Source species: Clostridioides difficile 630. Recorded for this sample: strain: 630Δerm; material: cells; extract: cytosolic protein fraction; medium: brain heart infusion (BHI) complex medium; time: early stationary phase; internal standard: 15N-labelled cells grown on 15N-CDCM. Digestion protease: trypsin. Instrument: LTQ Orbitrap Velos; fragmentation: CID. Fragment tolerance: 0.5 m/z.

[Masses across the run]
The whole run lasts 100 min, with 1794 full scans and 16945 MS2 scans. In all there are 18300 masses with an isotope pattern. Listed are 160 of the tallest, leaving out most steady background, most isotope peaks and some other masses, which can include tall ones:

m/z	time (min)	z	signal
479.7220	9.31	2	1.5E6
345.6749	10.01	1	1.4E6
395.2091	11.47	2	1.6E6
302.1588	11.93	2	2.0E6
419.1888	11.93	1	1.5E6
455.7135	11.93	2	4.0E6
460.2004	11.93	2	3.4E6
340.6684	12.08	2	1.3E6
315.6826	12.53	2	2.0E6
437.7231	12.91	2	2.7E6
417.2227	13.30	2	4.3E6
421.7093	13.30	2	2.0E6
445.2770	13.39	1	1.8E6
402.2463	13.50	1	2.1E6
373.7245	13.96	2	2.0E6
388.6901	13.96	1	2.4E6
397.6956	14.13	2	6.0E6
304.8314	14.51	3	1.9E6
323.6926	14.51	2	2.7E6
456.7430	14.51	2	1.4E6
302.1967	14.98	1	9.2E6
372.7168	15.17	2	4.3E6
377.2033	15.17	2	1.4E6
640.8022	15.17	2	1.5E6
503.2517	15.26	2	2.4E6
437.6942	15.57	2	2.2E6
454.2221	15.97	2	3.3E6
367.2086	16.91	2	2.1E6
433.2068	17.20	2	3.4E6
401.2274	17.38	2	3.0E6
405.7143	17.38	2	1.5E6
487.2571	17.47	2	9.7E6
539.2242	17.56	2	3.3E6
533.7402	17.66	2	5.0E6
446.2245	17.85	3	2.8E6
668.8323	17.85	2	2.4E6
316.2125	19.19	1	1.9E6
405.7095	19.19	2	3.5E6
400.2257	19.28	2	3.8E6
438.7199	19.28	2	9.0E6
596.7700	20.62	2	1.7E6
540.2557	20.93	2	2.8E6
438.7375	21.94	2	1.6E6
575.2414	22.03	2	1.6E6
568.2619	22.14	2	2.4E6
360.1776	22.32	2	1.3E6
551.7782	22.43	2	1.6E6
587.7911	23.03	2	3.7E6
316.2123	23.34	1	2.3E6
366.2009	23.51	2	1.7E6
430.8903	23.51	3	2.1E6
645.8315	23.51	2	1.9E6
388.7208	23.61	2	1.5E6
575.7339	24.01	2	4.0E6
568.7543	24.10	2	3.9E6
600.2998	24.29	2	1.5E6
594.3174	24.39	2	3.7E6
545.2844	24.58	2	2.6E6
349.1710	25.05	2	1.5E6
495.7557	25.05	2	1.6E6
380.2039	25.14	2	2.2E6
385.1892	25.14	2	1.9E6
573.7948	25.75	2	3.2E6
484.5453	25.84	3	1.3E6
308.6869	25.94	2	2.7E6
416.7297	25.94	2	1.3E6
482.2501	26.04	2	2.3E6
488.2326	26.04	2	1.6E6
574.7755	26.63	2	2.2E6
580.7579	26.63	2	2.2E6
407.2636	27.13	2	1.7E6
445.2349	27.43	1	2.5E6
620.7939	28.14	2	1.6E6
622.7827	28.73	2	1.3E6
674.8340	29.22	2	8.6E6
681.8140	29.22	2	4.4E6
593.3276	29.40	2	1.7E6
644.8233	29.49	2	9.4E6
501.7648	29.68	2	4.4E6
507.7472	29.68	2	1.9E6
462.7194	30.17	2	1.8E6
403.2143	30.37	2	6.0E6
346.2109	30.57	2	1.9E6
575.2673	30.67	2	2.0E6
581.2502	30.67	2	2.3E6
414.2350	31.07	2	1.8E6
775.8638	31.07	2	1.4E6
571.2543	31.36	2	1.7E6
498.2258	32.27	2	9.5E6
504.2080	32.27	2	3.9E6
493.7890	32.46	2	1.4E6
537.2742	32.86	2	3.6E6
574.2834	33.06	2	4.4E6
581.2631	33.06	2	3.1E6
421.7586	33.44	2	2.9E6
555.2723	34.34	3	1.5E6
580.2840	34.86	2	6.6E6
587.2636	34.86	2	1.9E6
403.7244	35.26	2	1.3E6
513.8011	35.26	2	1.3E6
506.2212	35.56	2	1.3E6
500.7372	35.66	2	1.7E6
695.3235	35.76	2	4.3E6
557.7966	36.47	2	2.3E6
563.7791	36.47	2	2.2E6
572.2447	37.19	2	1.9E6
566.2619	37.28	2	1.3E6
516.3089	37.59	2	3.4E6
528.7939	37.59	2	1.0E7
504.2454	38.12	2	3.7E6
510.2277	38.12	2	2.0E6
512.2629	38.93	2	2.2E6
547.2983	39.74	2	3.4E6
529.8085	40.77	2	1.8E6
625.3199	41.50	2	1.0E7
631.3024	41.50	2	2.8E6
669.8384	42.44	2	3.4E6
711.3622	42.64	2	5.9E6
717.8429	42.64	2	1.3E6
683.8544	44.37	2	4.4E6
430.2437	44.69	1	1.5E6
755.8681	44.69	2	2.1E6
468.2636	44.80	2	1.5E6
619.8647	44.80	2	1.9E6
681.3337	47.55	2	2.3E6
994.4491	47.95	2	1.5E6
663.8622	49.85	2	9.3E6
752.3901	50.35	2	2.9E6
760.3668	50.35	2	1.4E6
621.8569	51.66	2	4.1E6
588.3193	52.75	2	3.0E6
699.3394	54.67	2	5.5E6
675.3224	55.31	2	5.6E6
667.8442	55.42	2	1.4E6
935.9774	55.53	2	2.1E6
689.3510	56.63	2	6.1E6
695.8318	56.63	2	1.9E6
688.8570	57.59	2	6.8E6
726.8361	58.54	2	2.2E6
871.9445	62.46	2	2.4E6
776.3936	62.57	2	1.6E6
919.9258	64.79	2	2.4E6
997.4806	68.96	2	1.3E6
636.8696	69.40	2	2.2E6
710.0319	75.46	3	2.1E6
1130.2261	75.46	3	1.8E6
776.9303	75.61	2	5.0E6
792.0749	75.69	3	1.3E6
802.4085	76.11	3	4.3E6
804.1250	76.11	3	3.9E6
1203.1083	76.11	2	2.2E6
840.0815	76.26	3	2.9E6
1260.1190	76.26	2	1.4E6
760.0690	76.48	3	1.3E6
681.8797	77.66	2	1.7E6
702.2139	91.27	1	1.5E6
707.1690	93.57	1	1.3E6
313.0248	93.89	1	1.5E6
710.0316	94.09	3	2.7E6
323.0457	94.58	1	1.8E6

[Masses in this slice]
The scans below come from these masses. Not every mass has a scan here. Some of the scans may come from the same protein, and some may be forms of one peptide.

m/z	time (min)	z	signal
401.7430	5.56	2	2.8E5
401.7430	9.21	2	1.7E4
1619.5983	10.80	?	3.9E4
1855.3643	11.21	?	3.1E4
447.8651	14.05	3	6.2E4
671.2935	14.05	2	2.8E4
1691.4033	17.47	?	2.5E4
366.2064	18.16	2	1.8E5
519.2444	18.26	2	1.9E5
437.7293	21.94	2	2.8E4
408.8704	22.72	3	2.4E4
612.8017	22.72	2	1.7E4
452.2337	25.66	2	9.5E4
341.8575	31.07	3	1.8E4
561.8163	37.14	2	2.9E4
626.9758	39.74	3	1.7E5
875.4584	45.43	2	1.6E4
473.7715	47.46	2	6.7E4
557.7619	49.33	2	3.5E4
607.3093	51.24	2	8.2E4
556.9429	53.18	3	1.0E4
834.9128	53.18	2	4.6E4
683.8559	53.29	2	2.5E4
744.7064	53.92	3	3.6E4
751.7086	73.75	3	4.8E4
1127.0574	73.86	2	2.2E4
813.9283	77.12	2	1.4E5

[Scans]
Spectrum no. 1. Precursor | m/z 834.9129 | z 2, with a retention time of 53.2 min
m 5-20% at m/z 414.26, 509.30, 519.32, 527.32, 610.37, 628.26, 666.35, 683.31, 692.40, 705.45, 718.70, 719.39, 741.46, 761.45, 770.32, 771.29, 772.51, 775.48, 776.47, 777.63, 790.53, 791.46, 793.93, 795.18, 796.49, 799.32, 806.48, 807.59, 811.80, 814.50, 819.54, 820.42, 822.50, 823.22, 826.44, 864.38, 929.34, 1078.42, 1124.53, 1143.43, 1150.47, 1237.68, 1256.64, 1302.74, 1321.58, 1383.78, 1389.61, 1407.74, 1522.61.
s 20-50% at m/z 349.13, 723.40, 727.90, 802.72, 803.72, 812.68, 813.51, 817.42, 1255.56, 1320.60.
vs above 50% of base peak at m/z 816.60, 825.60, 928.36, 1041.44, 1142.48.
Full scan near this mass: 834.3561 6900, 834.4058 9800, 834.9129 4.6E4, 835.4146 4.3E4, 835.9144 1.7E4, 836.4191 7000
Explained peaks: y3 349.13, y5 519.32, y6 666.35, y7 813.51, y8 928.36, y9 1041.44, y10 1142.48, y11 1255.56, y12 1383.78, y12^2 692.40, y13^2 727.90, b4 414.26, b5 527.32, b7 741.46, b10 1150.47, b12 1320.60, b13 1407.74, b14 1522.61, y10-18 1124.53, y11-18 1237.68, y12-18^2 683.31, y14-18^2 775.48, b5-18 509.30, b6-18 610.37, b7-18 723.40, b13-18 1389.61, b6 or y11^2 628.26, precursor-18^2 825.60, y7+i 814.50, y8+i 929.34, y10+i 1143.43, y11+i 1256.64, b12+i 1321.58
Best hit: TLAQLTIDM[Oxidation]M[Oxidation]GISDK 0.99
From: Class III stress response-related ATPase, AAA+ superfamily (clpC, Q18CA9)

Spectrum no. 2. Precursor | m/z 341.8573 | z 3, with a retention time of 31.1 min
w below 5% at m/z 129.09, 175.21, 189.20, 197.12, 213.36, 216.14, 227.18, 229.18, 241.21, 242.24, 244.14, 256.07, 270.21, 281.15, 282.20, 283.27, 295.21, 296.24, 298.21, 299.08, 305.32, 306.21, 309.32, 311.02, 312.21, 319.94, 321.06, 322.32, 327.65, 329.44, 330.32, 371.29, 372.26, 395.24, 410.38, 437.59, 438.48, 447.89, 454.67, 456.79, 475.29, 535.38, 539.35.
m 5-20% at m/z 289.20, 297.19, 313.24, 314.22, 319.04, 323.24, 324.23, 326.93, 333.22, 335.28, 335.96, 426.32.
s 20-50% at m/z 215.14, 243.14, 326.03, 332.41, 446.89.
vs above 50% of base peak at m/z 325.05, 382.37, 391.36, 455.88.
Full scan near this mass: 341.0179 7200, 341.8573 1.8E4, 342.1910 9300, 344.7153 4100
Explained peaks: y1 175.21, y2 289.20, y3 426.32, y4 539.35, y6^2 391.36, y7^2 455.88, a2 215.14, b2 or b4^2 243.14
Best hit: LEEILHNR 0.99
From: Class III stress response-related ATPase, AAA+ superfamily (clpC, Q18CA9)

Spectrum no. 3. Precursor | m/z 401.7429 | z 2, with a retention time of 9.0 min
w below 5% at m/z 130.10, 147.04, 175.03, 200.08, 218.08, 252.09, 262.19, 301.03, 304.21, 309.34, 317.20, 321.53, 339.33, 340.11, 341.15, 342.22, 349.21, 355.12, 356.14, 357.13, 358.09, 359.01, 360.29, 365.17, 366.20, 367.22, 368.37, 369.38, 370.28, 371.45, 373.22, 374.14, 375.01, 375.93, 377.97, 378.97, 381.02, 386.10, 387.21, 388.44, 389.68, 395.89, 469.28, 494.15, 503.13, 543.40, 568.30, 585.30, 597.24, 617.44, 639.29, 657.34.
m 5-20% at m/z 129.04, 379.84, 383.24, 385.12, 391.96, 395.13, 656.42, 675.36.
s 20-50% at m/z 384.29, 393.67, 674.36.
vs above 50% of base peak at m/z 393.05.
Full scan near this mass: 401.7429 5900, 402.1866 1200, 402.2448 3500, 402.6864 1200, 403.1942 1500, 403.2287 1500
Explained peaks: y1 147.04, y2 218.08, y7 674.36, b6 585.30, y1-18 129.04, precursor-18^2 393.05, precursor-17^2 393.67, y7+i 675.36
Best hit: KGSNVVAK 0.98
From: Class III stress response-related ATPase, AAA+ superfamily (clpC, Q18CA9)

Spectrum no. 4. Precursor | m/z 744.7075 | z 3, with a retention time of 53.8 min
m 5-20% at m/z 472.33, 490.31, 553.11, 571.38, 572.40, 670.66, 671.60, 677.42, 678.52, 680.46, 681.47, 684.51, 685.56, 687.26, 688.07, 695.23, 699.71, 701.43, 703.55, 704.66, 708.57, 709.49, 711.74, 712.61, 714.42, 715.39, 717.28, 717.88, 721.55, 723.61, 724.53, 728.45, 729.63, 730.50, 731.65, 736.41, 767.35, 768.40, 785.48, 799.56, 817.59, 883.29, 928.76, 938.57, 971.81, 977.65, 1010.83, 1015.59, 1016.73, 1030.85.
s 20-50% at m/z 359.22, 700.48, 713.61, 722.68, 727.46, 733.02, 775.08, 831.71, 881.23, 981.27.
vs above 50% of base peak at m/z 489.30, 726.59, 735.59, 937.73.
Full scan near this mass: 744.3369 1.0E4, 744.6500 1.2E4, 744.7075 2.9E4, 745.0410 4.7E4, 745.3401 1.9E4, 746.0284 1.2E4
Explained peaks: y3 359.22, y4 472.33, y5 571.38, y6 684.51, y7 799.56, y9 1015.59, y13^2 722.68, y18^2 1010.83, b10^2 553.11, b13^2 717.28, b14^2 775.08, b15^2 831.71, b16^2 881.23, b17^2 937.73, b18^2 981.27, b13-18^2 708.57, b17-18^2 or y8 928.76
Best hit: IVDM[Oxidation]EGKGEEISEDIVLSPR 0.99
From: Class III stress response-related ATPase, AAA+ superfamily (clpC, Q18CA9)

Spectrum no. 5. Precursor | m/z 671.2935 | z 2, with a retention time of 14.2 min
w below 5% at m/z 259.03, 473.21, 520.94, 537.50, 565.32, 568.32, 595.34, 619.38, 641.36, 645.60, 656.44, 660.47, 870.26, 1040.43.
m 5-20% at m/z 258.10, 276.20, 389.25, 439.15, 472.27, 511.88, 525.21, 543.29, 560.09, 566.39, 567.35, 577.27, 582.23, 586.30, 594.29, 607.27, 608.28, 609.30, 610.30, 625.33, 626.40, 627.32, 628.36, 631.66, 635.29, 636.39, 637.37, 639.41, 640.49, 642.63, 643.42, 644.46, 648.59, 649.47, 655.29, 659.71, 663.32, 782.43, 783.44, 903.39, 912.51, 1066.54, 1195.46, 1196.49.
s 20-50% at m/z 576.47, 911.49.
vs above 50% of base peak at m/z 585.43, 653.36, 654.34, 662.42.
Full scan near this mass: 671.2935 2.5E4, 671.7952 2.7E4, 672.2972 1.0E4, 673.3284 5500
Explained peaks: y2 276.20, y3 439.15, y4 567.35, y5 654.34, y6 782.43, y7 911.49, y8 1040.43, y8^2 520.94, y9^2 585.43, b5 560.09, b8 903.39, b9 1066.54, b10 1195.46, y2-18 258.10, y5-18 636.39, y8-18^2 511.88, y9-18^2 576.47, precursor-18^2 662.42, y4+i 568.32, y5+i 655.29, y6+i 783.44, y7+i 912.51, b10+i 1196.49
Best hit: GDEEEKSQYEK 0.99
From: Class III stress response-related ATPase, AAA+ superfamily (clpC, Q18CA9)

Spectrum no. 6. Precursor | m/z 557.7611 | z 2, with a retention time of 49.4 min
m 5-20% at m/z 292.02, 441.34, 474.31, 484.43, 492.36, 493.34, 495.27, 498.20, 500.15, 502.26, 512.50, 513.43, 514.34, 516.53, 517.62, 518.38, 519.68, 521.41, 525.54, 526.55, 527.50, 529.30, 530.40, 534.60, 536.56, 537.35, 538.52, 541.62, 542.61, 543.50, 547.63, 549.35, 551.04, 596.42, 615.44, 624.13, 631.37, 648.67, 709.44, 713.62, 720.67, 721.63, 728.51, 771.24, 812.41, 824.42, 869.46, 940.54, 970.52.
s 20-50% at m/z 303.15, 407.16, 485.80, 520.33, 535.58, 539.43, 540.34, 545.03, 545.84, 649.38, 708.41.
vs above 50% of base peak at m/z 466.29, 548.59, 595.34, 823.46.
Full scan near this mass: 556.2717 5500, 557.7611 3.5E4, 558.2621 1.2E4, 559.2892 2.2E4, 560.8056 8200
Explained peaks: y3 303.15, y4 466.29, y5 595.34, y6 708.41, y7 823.46, y8 970.52, y8^2 485.80, y9^2 514.34, b4 407.16, b5 520.33, b6 649.38, b7 812.41, b8 869.46, b9 940.54, b5-18 502.26, b6-18 631.37, precursor-18^2 548.59, b5+i 521.41, y5+i 596.42, y6+i 709.44, y7+i 824.42
Best hit: SGFDLEYGAR 0.99
From: Class III stress response-related ATPase, AAA+ superfamily (clpC, Q18CA9)

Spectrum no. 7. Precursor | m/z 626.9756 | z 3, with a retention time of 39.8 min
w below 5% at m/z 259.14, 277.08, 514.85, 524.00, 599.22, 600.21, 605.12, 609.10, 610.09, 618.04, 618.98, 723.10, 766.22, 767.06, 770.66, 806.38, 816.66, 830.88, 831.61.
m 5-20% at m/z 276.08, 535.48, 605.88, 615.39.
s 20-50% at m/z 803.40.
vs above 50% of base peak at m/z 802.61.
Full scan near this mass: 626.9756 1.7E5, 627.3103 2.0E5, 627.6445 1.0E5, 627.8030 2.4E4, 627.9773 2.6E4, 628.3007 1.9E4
Explained peaks: y14^2 802.61, y14^3 535.48, b2 276.08, b2-17 259.14
Best hit: FQPVM[Oxidation]VDEPTKEDSIK 0.90
From: Class III stress response-related ATPase, AAA+ superfamily (clpC, Q18CA9)

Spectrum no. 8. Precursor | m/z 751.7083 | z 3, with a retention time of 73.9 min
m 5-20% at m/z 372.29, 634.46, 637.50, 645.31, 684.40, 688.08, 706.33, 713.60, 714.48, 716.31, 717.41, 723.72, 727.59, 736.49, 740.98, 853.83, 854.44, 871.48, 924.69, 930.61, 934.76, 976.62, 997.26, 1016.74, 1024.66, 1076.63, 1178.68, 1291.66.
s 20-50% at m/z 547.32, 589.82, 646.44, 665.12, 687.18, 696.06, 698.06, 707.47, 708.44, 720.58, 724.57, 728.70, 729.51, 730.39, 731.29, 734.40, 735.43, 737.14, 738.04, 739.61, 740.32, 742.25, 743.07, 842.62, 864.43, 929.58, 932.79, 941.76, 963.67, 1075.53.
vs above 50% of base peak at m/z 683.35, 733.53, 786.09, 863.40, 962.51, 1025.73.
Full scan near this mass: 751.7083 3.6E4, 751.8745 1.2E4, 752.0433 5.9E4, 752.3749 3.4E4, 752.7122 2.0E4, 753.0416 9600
Explained peaks: y5 547.32, y6 634.46, y8 863.40, y9 962.51, y10 1075.53, y13^2 742.25, y14^2 786.09, y15^2 842.62, y17^2 941.76, b3 372.29, b6 683.35, b10 1178.68, b10^2 589.82, b11 1291.66, b11^2 646.44, b12^2 696.06, b15^2 853.83, b18^2 1025.73, b11-18^2 637.50, b6+i 684.40, y8+i 864.43, y9+i 963.67, y10+i 1076.63
Best hit: IEEPTLSM[Oxidation]NFLVNDSPFVGK 0.90
From: Large ribosomal subunit assembly factor BipA (bipA, Q185Q6)

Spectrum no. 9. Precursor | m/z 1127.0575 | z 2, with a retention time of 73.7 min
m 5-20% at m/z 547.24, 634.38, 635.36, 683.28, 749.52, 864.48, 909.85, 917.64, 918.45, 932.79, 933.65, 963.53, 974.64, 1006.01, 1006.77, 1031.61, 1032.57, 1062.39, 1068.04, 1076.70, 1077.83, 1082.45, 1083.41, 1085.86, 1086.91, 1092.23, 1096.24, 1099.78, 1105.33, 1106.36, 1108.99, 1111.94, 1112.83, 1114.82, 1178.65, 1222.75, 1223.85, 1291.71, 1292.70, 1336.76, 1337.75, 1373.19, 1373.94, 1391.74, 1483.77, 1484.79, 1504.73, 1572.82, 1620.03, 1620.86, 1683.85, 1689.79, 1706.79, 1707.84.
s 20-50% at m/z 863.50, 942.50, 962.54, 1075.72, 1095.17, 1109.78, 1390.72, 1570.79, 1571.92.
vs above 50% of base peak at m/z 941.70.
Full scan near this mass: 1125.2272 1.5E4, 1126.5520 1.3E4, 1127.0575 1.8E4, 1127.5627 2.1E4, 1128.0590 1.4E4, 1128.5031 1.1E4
The same neutral mass as scan 8, at another charge and at about the same time. The peaks in common include scan 8's b10, b11, y5, y6, y8, y9, y10 and y17^2.
Explained peaks: y5 547.24, y6 634.38, y7 749.52, y8 863.50, y9 962.54, y10 1075.72, y11 1222.75, y12 1336.76, y13 1483.77, y14 1570.79, y15 1683.85, y17^2 941.70, y18^2 1006.01, b6 683.28, b8 917.64, b9 1031.61, b10 1178.65, b11 1291.71, b12 1390.72, b13 1504.73, b15 1706.79, b15-17 1689.79, y6+i 635.36, y8+i 864.48, y9+i 963.53, b9+i 1032.57, y10+i 1076.70, y11+i 1223.85, b11+i 1292.70, y12+i 1337.75, b12+i 1391.74, y13+i 1484.79, y14+i 1571.92, b15+i 1707.84
Best hit: IEEPTLSM[Oxidation]NFLVNDSPFVGK 0.99
From: Large ribosomal subunit assembly factor BipA (bipA, Q185Q6)

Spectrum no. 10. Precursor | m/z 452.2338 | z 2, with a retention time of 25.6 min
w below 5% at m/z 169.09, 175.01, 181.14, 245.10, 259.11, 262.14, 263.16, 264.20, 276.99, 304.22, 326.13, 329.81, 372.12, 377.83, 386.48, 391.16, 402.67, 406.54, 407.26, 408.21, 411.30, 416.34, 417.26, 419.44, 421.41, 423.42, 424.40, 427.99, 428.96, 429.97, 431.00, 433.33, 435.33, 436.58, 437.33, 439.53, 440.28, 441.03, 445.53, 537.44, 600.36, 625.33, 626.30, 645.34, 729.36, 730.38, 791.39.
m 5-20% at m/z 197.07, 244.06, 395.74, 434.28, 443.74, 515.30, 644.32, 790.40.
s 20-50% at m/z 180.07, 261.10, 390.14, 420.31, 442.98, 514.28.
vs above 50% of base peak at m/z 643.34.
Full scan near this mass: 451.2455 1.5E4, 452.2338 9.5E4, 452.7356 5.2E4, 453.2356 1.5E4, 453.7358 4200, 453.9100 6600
Explained peaks: y1 175.01, y2 304.22, y3 417.26, y4 514.28, y5 643.34, y6 790.40, y6^2 395.74, b2 261.10, b3 390.14, b6 729.36, y5-18 625.33, precursor-18^2 442.98, b3+i 391.16, y4+i 515.30, y5+i 644.32, b6+i 730.38, y6+i 791.39
Best hit: LM[Oxidation]EPIER 0.99
From: Large ribosomal subunit assembly factor BipA (bipA, Q185Q6)

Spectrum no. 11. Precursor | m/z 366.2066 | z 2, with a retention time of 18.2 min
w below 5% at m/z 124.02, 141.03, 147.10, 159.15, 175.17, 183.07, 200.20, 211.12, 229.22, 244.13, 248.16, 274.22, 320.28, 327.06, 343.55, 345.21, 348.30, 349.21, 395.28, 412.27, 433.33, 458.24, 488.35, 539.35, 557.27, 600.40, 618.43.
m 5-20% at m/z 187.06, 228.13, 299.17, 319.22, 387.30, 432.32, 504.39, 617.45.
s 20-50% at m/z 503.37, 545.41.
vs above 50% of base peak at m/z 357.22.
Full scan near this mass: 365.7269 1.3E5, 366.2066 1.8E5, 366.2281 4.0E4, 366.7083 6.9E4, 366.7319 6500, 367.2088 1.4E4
Explained peaks: y1 175.17, y2 274.22, y3 387.30, y4 488.35, y5 545.41, b2 187.06, b4 345.21, a2 159.15, precursor-18^2 357.22
Best hit: GEGTLVR 0.98
From: Large ribosomal subunit assembly factor BipA (bipA, Q185Q6)

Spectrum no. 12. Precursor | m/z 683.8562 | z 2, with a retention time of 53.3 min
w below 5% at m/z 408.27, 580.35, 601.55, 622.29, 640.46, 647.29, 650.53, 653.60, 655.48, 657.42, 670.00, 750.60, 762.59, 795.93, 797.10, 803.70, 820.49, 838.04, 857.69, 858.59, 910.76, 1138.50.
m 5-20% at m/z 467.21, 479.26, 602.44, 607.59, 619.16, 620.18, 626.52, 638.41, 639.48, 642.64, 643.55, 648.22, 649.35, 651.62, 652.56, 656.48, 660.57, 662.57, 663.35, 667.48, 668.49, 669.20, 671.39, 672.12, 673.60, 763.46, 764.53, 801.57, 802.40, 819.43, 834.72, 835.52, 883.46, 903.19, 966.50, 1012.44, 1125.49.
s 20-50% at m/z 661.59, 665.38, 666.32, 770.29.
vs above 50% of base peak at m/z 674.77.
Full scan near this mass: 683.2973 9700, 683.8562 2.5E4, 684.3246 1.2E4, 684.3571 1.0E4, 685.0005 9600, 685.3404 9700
Explained peaks: y4 479.26, y7 770.29, y8 883.46, y9 1012.44, y10 1125.49, b4-17 467.21, b5-17 580.35, precursor-18^2 674.77
Best hit: QILELSGM[Oxidation]FANK 0.99
From: Class III stress response-related ATPase, AAA+ superfamily (clpC, Q18CA9)

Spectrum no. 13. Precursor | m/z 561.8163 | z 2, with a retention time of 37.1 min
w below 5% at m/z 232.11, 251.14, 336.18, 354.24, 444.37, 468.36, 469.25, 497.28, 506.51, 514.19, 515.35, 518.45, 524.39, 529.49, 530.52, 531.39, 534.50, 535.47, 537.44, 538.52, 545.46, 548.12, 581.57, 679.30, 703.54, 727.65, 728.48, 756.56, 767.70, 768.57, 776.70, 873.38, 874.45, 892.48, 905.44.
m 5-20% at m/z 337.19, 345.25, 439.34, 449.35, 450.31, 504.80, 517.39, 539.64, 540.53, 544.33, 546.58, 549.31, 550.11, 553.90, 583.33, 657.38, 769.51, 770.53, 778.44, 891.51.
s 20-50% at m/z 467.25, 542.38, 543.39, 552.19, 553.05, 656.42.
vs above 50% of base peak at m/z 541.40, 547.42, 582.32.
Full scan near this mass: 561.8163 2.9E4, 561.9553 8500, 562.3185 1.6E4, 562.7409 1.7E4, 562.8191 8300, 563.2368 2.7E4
Explained peaks: y2 232.11, y3 345.25, y4 444.37, y5 541.40, y6 656.42, y7 769.51, b3 354.24, b4 467.25, b5 582.32, b6 679.30, b7 778.44, b8 891.51, y5-17 524.39, b3-18 336.18, b3-17 337.19, a4 439.34, b4-18 or y8^2 449.35, precursor-18^2 553.05, b4+i 468.36, y5+i 542.38, b5+i 583.33, y6+i 657.38, y7+i 770.53, b8+i 892.48
Best hit: [Gln->pyro-Glu]-QNKIDPVIGR 0.99
From: Class III stress response-related ATPase, AAA+ superfamily (clpC, Q18CA9)

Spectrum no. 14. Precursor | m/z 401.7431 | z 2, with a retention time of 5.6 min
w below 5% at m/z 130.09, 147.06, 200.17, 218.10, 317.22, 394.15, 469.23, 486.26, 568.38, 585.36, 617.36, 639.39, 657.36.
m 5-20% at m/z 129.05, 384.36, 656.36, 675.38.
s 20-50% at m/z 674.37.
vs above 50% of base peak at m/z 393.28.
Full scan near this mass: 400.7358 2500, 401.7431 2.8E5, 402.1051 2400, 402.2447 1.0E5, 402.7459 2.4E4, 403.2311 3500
The same precursor as scan 3, but 3 min earlier. The peaks in common include that scan's b6, y1, y2 and y7.
Explained peaks: y1 147.06, y2 218.10, y3 317.22, y6 617.36, y7 674.37, b5 486.26, b6 585.36, b7 656.36, y1-18 129.05, y2-18 200.17, b5-17 469.23, b7-17 639.39, y7+i 675.38
Best hit: KGSNVVAK 0.99
From: Class III stress response-related ATPase, AAA+ superfamily (clpC, Q18CA9)

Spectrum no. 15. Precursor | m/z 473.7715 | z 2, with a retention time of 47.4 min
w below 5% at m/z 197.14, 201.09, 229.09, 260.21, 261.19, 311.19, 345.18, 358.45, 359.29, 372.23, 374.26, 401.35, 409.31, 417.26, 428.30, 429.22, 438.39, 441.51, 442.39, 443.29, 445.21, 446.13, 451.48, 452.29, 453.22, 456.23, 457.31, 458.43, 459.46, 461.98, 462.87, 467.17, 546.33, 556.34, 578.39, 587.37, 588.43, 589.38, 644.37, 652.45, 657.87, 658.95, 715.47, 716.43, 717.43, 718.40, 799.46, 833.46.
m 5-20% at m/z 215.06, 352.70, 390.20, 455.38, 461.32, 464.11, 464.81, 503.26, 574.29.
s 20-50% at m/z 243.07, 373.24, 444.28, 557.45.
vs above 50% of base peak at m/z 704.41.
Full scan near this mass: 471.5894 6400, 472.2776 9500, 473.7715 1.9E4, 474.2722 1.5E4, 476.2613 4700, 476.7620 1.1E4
Explained peaks: y3 373.24, y4 444.28, y5 557.45, y6 704.41, y6^2 352.70, y7 833.46, b2 243.07, b3 390.20, b4 503.26, b5 574.29, a2 215.06, a5 546.33, precursor-18^2 464.81, y3+i 374.26, y4+i 445.21
Best hit: IEFLAPTR 0.99
From: Large ribosomal subunit assembly factor BipA (bipA, Q185Q6)

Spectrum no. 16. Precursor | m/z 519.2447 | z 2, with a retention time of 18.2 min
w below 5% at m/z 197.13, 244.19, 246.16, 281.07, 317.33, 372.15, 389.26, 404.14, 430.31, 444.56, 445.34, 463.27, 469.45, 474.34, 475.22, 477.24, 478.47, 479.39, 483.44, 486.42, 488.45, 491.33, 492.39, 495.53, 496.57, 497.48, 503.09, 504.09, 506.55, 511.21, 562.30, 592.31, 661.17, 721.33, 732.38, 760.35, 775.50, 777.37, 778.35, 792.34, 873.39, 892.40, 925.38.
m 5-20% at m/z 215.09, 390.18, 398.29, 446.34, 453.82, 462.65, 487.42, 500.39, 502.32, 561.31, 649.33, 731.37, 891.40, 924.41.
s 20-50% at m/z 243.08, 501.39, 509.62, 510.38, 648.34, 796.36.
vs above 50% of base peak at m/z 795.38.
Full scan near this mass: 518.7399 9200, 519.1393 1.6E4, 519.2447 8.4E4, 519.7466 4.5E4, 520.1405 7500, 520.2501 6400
Explained peaks: y2 246.16, y3 317.33, y4 446.34, y5 561.31, y6 648.34, y7 795.38, y7^2 398.29, y8 924.41, y8^2 462.65, b2 243.08, b3 390.18, b4 477.24, b5 592.31, b6 721.33, b7 792.34, b8 891.40, y7-18 777.37, b3-18 372.15, b8-18 873.39, a2 215.09, precursor-18^2 510.38, y5+i 562.30, y6+i 649.33, y7+i 796.36, b8+i 892.40, y8+i 925.38
Best hit: LEM[Oxidation]SDEAVK 0.99
From: Class III stress response-related ATPase, AAA+ superfamily (clpC, Q18CA9)

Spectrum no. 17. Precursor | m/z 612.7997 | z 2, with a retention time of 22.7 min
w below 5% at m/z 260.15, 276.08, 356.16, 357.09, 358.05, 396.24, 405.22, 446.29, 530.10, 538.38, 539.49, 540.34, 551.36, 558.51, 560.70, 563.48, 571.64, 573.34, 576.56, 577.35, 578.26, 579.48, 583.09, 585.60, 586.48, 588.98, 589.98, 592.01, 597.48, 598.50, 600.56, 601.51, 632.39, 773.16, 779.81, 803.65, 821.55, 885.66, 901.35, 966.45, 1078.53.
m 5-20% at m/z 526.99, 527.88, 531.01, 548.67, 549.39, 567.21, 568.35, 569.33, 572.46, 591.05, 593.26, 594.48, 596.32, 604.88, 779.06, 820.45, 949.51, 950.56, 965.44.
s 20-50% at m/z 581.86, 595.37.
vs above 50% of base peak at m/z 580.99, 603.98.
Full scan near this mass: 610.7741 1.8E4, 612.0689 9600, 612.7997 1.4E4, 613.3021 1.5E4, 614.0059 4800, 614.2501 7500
Explained peaks: y2 260.15, y4 446.29, y5 593.26, y7 820.45, y8 949.51, b2 276.08, b3 405.22, b5 632.39, b8 965.44, b9 1078.53, precursor-18^2 603.98, y7+i 821.55, y8+i 950.56, b8+i 966.45
Best hit: M[Oxidation]KENIM[Oxidation]GELK 0.99
From: Class III stress response-related ATPase, AAA+ superfamily (clpC, Q18CA9)

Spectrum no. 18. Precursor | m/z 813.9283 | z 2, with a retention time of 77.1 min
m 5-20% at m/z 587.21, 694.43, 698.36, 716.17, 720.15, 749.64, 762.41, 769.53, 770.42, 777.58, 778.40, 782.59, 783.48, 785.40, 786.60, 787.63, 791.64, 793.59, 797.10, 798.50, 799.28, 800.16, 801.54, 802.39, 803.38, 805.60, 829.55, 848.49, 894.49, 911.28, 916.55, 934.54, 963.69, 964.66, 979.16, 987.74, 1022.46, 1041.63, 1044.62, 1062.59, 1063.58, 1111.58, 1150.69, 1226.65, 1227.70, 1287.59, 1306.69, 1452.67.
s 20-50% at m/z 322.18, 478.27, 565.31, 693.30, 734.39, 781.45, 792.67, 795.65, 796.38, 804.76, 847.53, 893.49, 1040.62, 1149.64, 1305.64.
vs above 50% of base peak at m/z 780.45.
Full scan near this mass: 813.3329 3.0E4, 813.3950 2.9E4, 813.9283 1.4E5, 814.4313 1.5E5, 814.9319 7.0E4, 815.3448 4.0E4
Explained peaks: y2 322.18, y4 478.27, y5 565.31, y6 693.30, y7 780.45, y8 893.49, y9 1040.62, y10 1111.58, y11 1226.65, y13^2 720.15, b6 587.21, b7 734.39, b8 847.53, b9 934.54, b10 1062.59, b11 1149.64, b13 1305.64, b14 1452.67, y7-18 762.41, b8-18 829.55, b9-18 916.55, b10-18 1044.62, b13-18 1287.59, precursor-18^2 804.76, y6+i 694.43, y7+i 781.45, b8+i 848.49, y8+i 894.49, y9+i 1041.63, b10+i 1063.58, b11+i 1150.69, y11+i 1227.70, b13+i 1306.69
Best hit: STLVDAFLSQSGVFR 0.99
From: Large ribosomal subunit assembly factor BipA (bipA, Q185Q6)

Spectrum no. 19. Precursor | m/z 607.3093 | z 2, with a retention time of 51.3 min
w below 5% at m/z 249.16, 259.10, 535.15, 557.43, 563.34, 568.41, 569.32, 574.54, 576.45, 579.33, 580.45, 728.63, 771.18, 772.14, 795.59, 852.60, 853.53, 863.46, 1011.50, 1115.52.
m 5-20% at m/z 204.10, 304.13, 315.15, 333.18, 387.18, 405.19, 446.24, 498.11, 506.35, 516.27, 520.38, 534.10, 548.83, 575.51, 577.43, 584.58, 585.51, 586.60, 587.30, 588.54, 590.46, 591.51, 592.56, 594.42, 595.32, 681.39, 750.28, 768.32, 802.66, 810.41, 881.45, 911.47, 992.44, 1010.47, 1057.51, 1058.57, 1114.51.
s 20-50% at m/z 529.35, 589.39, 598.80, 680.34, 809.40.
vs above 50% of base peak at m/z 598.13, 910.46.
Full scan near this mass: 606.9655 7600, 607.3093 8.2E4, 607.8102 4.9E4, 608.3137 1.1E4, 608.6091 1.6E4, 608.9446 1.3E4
Explained peaks: y2 204.10, y3 333.18, y4 446.24, y6 680.34, y7 809.40, y8 910.46, y9 1057.51, y9^2 529.35, y10 1114.51, b3 304.13, b4 405.19, b5 534.10, b7 768.32, b8 881.45, b9 1010.47, y3-18 315.15, y9-18^2 520.38, y10-18^2 548.83, b4-18 387.18, b5-18 516.27, b6-18 587.30, b7-18 750.28, b8-18 863.46, b9-18 992.44, precursor-18^2 598.13, b5+i 535.15, y6+i 681.39, y7+i 810.41, y8+i 911.47, b9+i 1011.50, y9+i 1058.57, y10+i 1115.52
Best hit: VGFTEAYLEGK 0.99
From: Class III stress response-related ATPase, AAA+ superfamily (clpC, Q18CA9)

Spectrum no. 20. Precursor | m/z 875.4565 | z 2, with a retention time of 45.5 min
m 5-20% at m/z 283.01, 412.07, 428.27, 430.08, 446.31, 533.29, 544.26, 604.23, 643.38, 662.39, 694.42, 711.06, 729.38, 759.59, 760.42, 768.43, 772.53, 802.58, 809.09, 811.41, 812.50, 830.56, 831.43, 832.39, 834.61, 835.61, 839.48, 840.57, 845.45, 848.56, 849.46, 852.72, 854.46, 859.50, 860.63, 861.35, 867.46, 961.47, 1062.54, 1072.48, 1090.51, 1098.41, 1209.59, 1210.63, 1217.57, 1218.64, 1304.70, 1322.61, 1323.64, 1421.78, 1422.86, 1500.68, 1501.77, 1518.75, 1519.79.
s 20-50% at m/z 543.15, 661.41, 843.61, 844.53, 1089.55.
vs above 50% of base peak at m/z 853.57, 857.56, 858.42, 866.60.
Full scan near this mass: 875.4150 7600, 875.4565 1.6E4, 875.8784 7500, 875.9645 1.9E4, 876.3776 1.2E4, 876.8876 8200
Explained peaks: y4 446.31, y5 533.29, y6 604.23, y7 661.41, y8 760.42, y10 961.47, y11 1062.54, y12 1209.59, y13 1322.61, y14 1421.78, b10 1089.55, b12 1217.57, b15 1518.75, y7-18 643.38, b7-17 772.53, b10-17 1072.48, b15-18 1500.68, precursor-18^2 866.60, y7+i 662.39, b10+i 1090.51, y12+i 1210.63, b12+i 1218.64, y13+i 1323.64, y14+i 1422.86, b15+i 1519.79
Best hit: NTIVIM[Oxidation]TSNVGASTIGR 0.90
From: Class III stress response-related ATPase, AAA+ superfamily (clpC, Q18CA9)

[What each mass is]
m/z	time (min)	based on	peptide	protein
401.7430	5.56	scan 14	KGSNVVAK	clpC
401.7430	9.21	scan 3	KGSNVVAK	clpC
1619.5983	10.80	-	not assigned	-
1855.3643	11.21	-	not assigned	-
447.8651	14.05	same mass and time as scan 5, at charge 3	GDEEEKSQYEK	clpC
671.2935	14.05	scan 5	GDEEEKSQYEK	clpC
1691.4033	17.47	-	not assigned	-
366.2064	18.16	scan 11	GEGTLVR	bipA
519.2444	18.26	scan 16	LEM[Oxidation]SDEAVK	clpC
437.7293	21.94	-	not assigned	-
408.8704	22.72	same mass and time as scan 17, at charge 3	M[Oxidation]KENIM[Oxidation]GELK	clpC
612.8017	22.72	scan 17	M[Oxidation]KENIM[Oxidation]GELK	clpC
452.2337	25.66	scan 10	LM[Oxidation]EPIER	bipA
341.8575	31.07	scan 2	LEEILHNR	clpC
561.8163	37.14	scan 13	[Gln->pyro-Glu]-QNKIDPVIGR	clpC
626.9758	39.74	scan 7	FQPVM[Oxidation]VDEPTKEDSIK	clpC
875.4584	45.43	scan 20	NTIVIM[Oxidation]TSNVGASTIGR	clpC
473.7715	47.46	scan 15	IEFLAPTR	bipA
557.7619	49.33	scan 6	SGFDLEYGAR	clpC
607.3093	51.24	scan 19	VGFTEAYLEGK	clpC
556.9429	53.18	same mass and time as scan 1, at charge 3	TLAQLTIDM[Oxidation]M[Oxidation]GISDK	clpC
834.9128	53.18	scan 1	TLAQLTIDM[Oxidation]M[Oxidation]GISDK	clpC
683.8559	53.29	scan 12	QILELSGM[Oxidation]FANK	clpC
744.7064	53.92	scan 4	IVDM[Oxidation]EGKGEEISEDIVLSPR	clpC
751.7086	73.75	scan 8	IEEPTLSM[Oxidation]NFLVNDSPFVGK	bipA
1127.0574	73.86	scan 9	IEEPTLSM[Oxidation]NFLVNDSPFVGK	bipA
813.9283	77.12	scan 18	STLVDAFLSQSGVFR	bipA

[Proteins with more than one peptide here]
- Scans 1, 2, 3, 4, 5, 6, 7, 12, 13, 14, 16, 17, 19 and 20: 13 peptides of Class III stress response-related ATPase, AAA+ superfamily (clpC, Q18CA9). These scans cover residues 53-83, 86-97, 133-147, 181-190, 340-355, 507-514, 656-672, 683-703, 750-758, 763-772 and 797-804 of its 815 residues.
- Scans 8, 9, 10, 11, 15 and 18: 5 peptides of Large ribosomal subunit assembly factor BipA (bipA, Q185Q6). These scans cover residues 21-35, 304-323, 398-404, 440-447 and 462-468 of its 607 residues.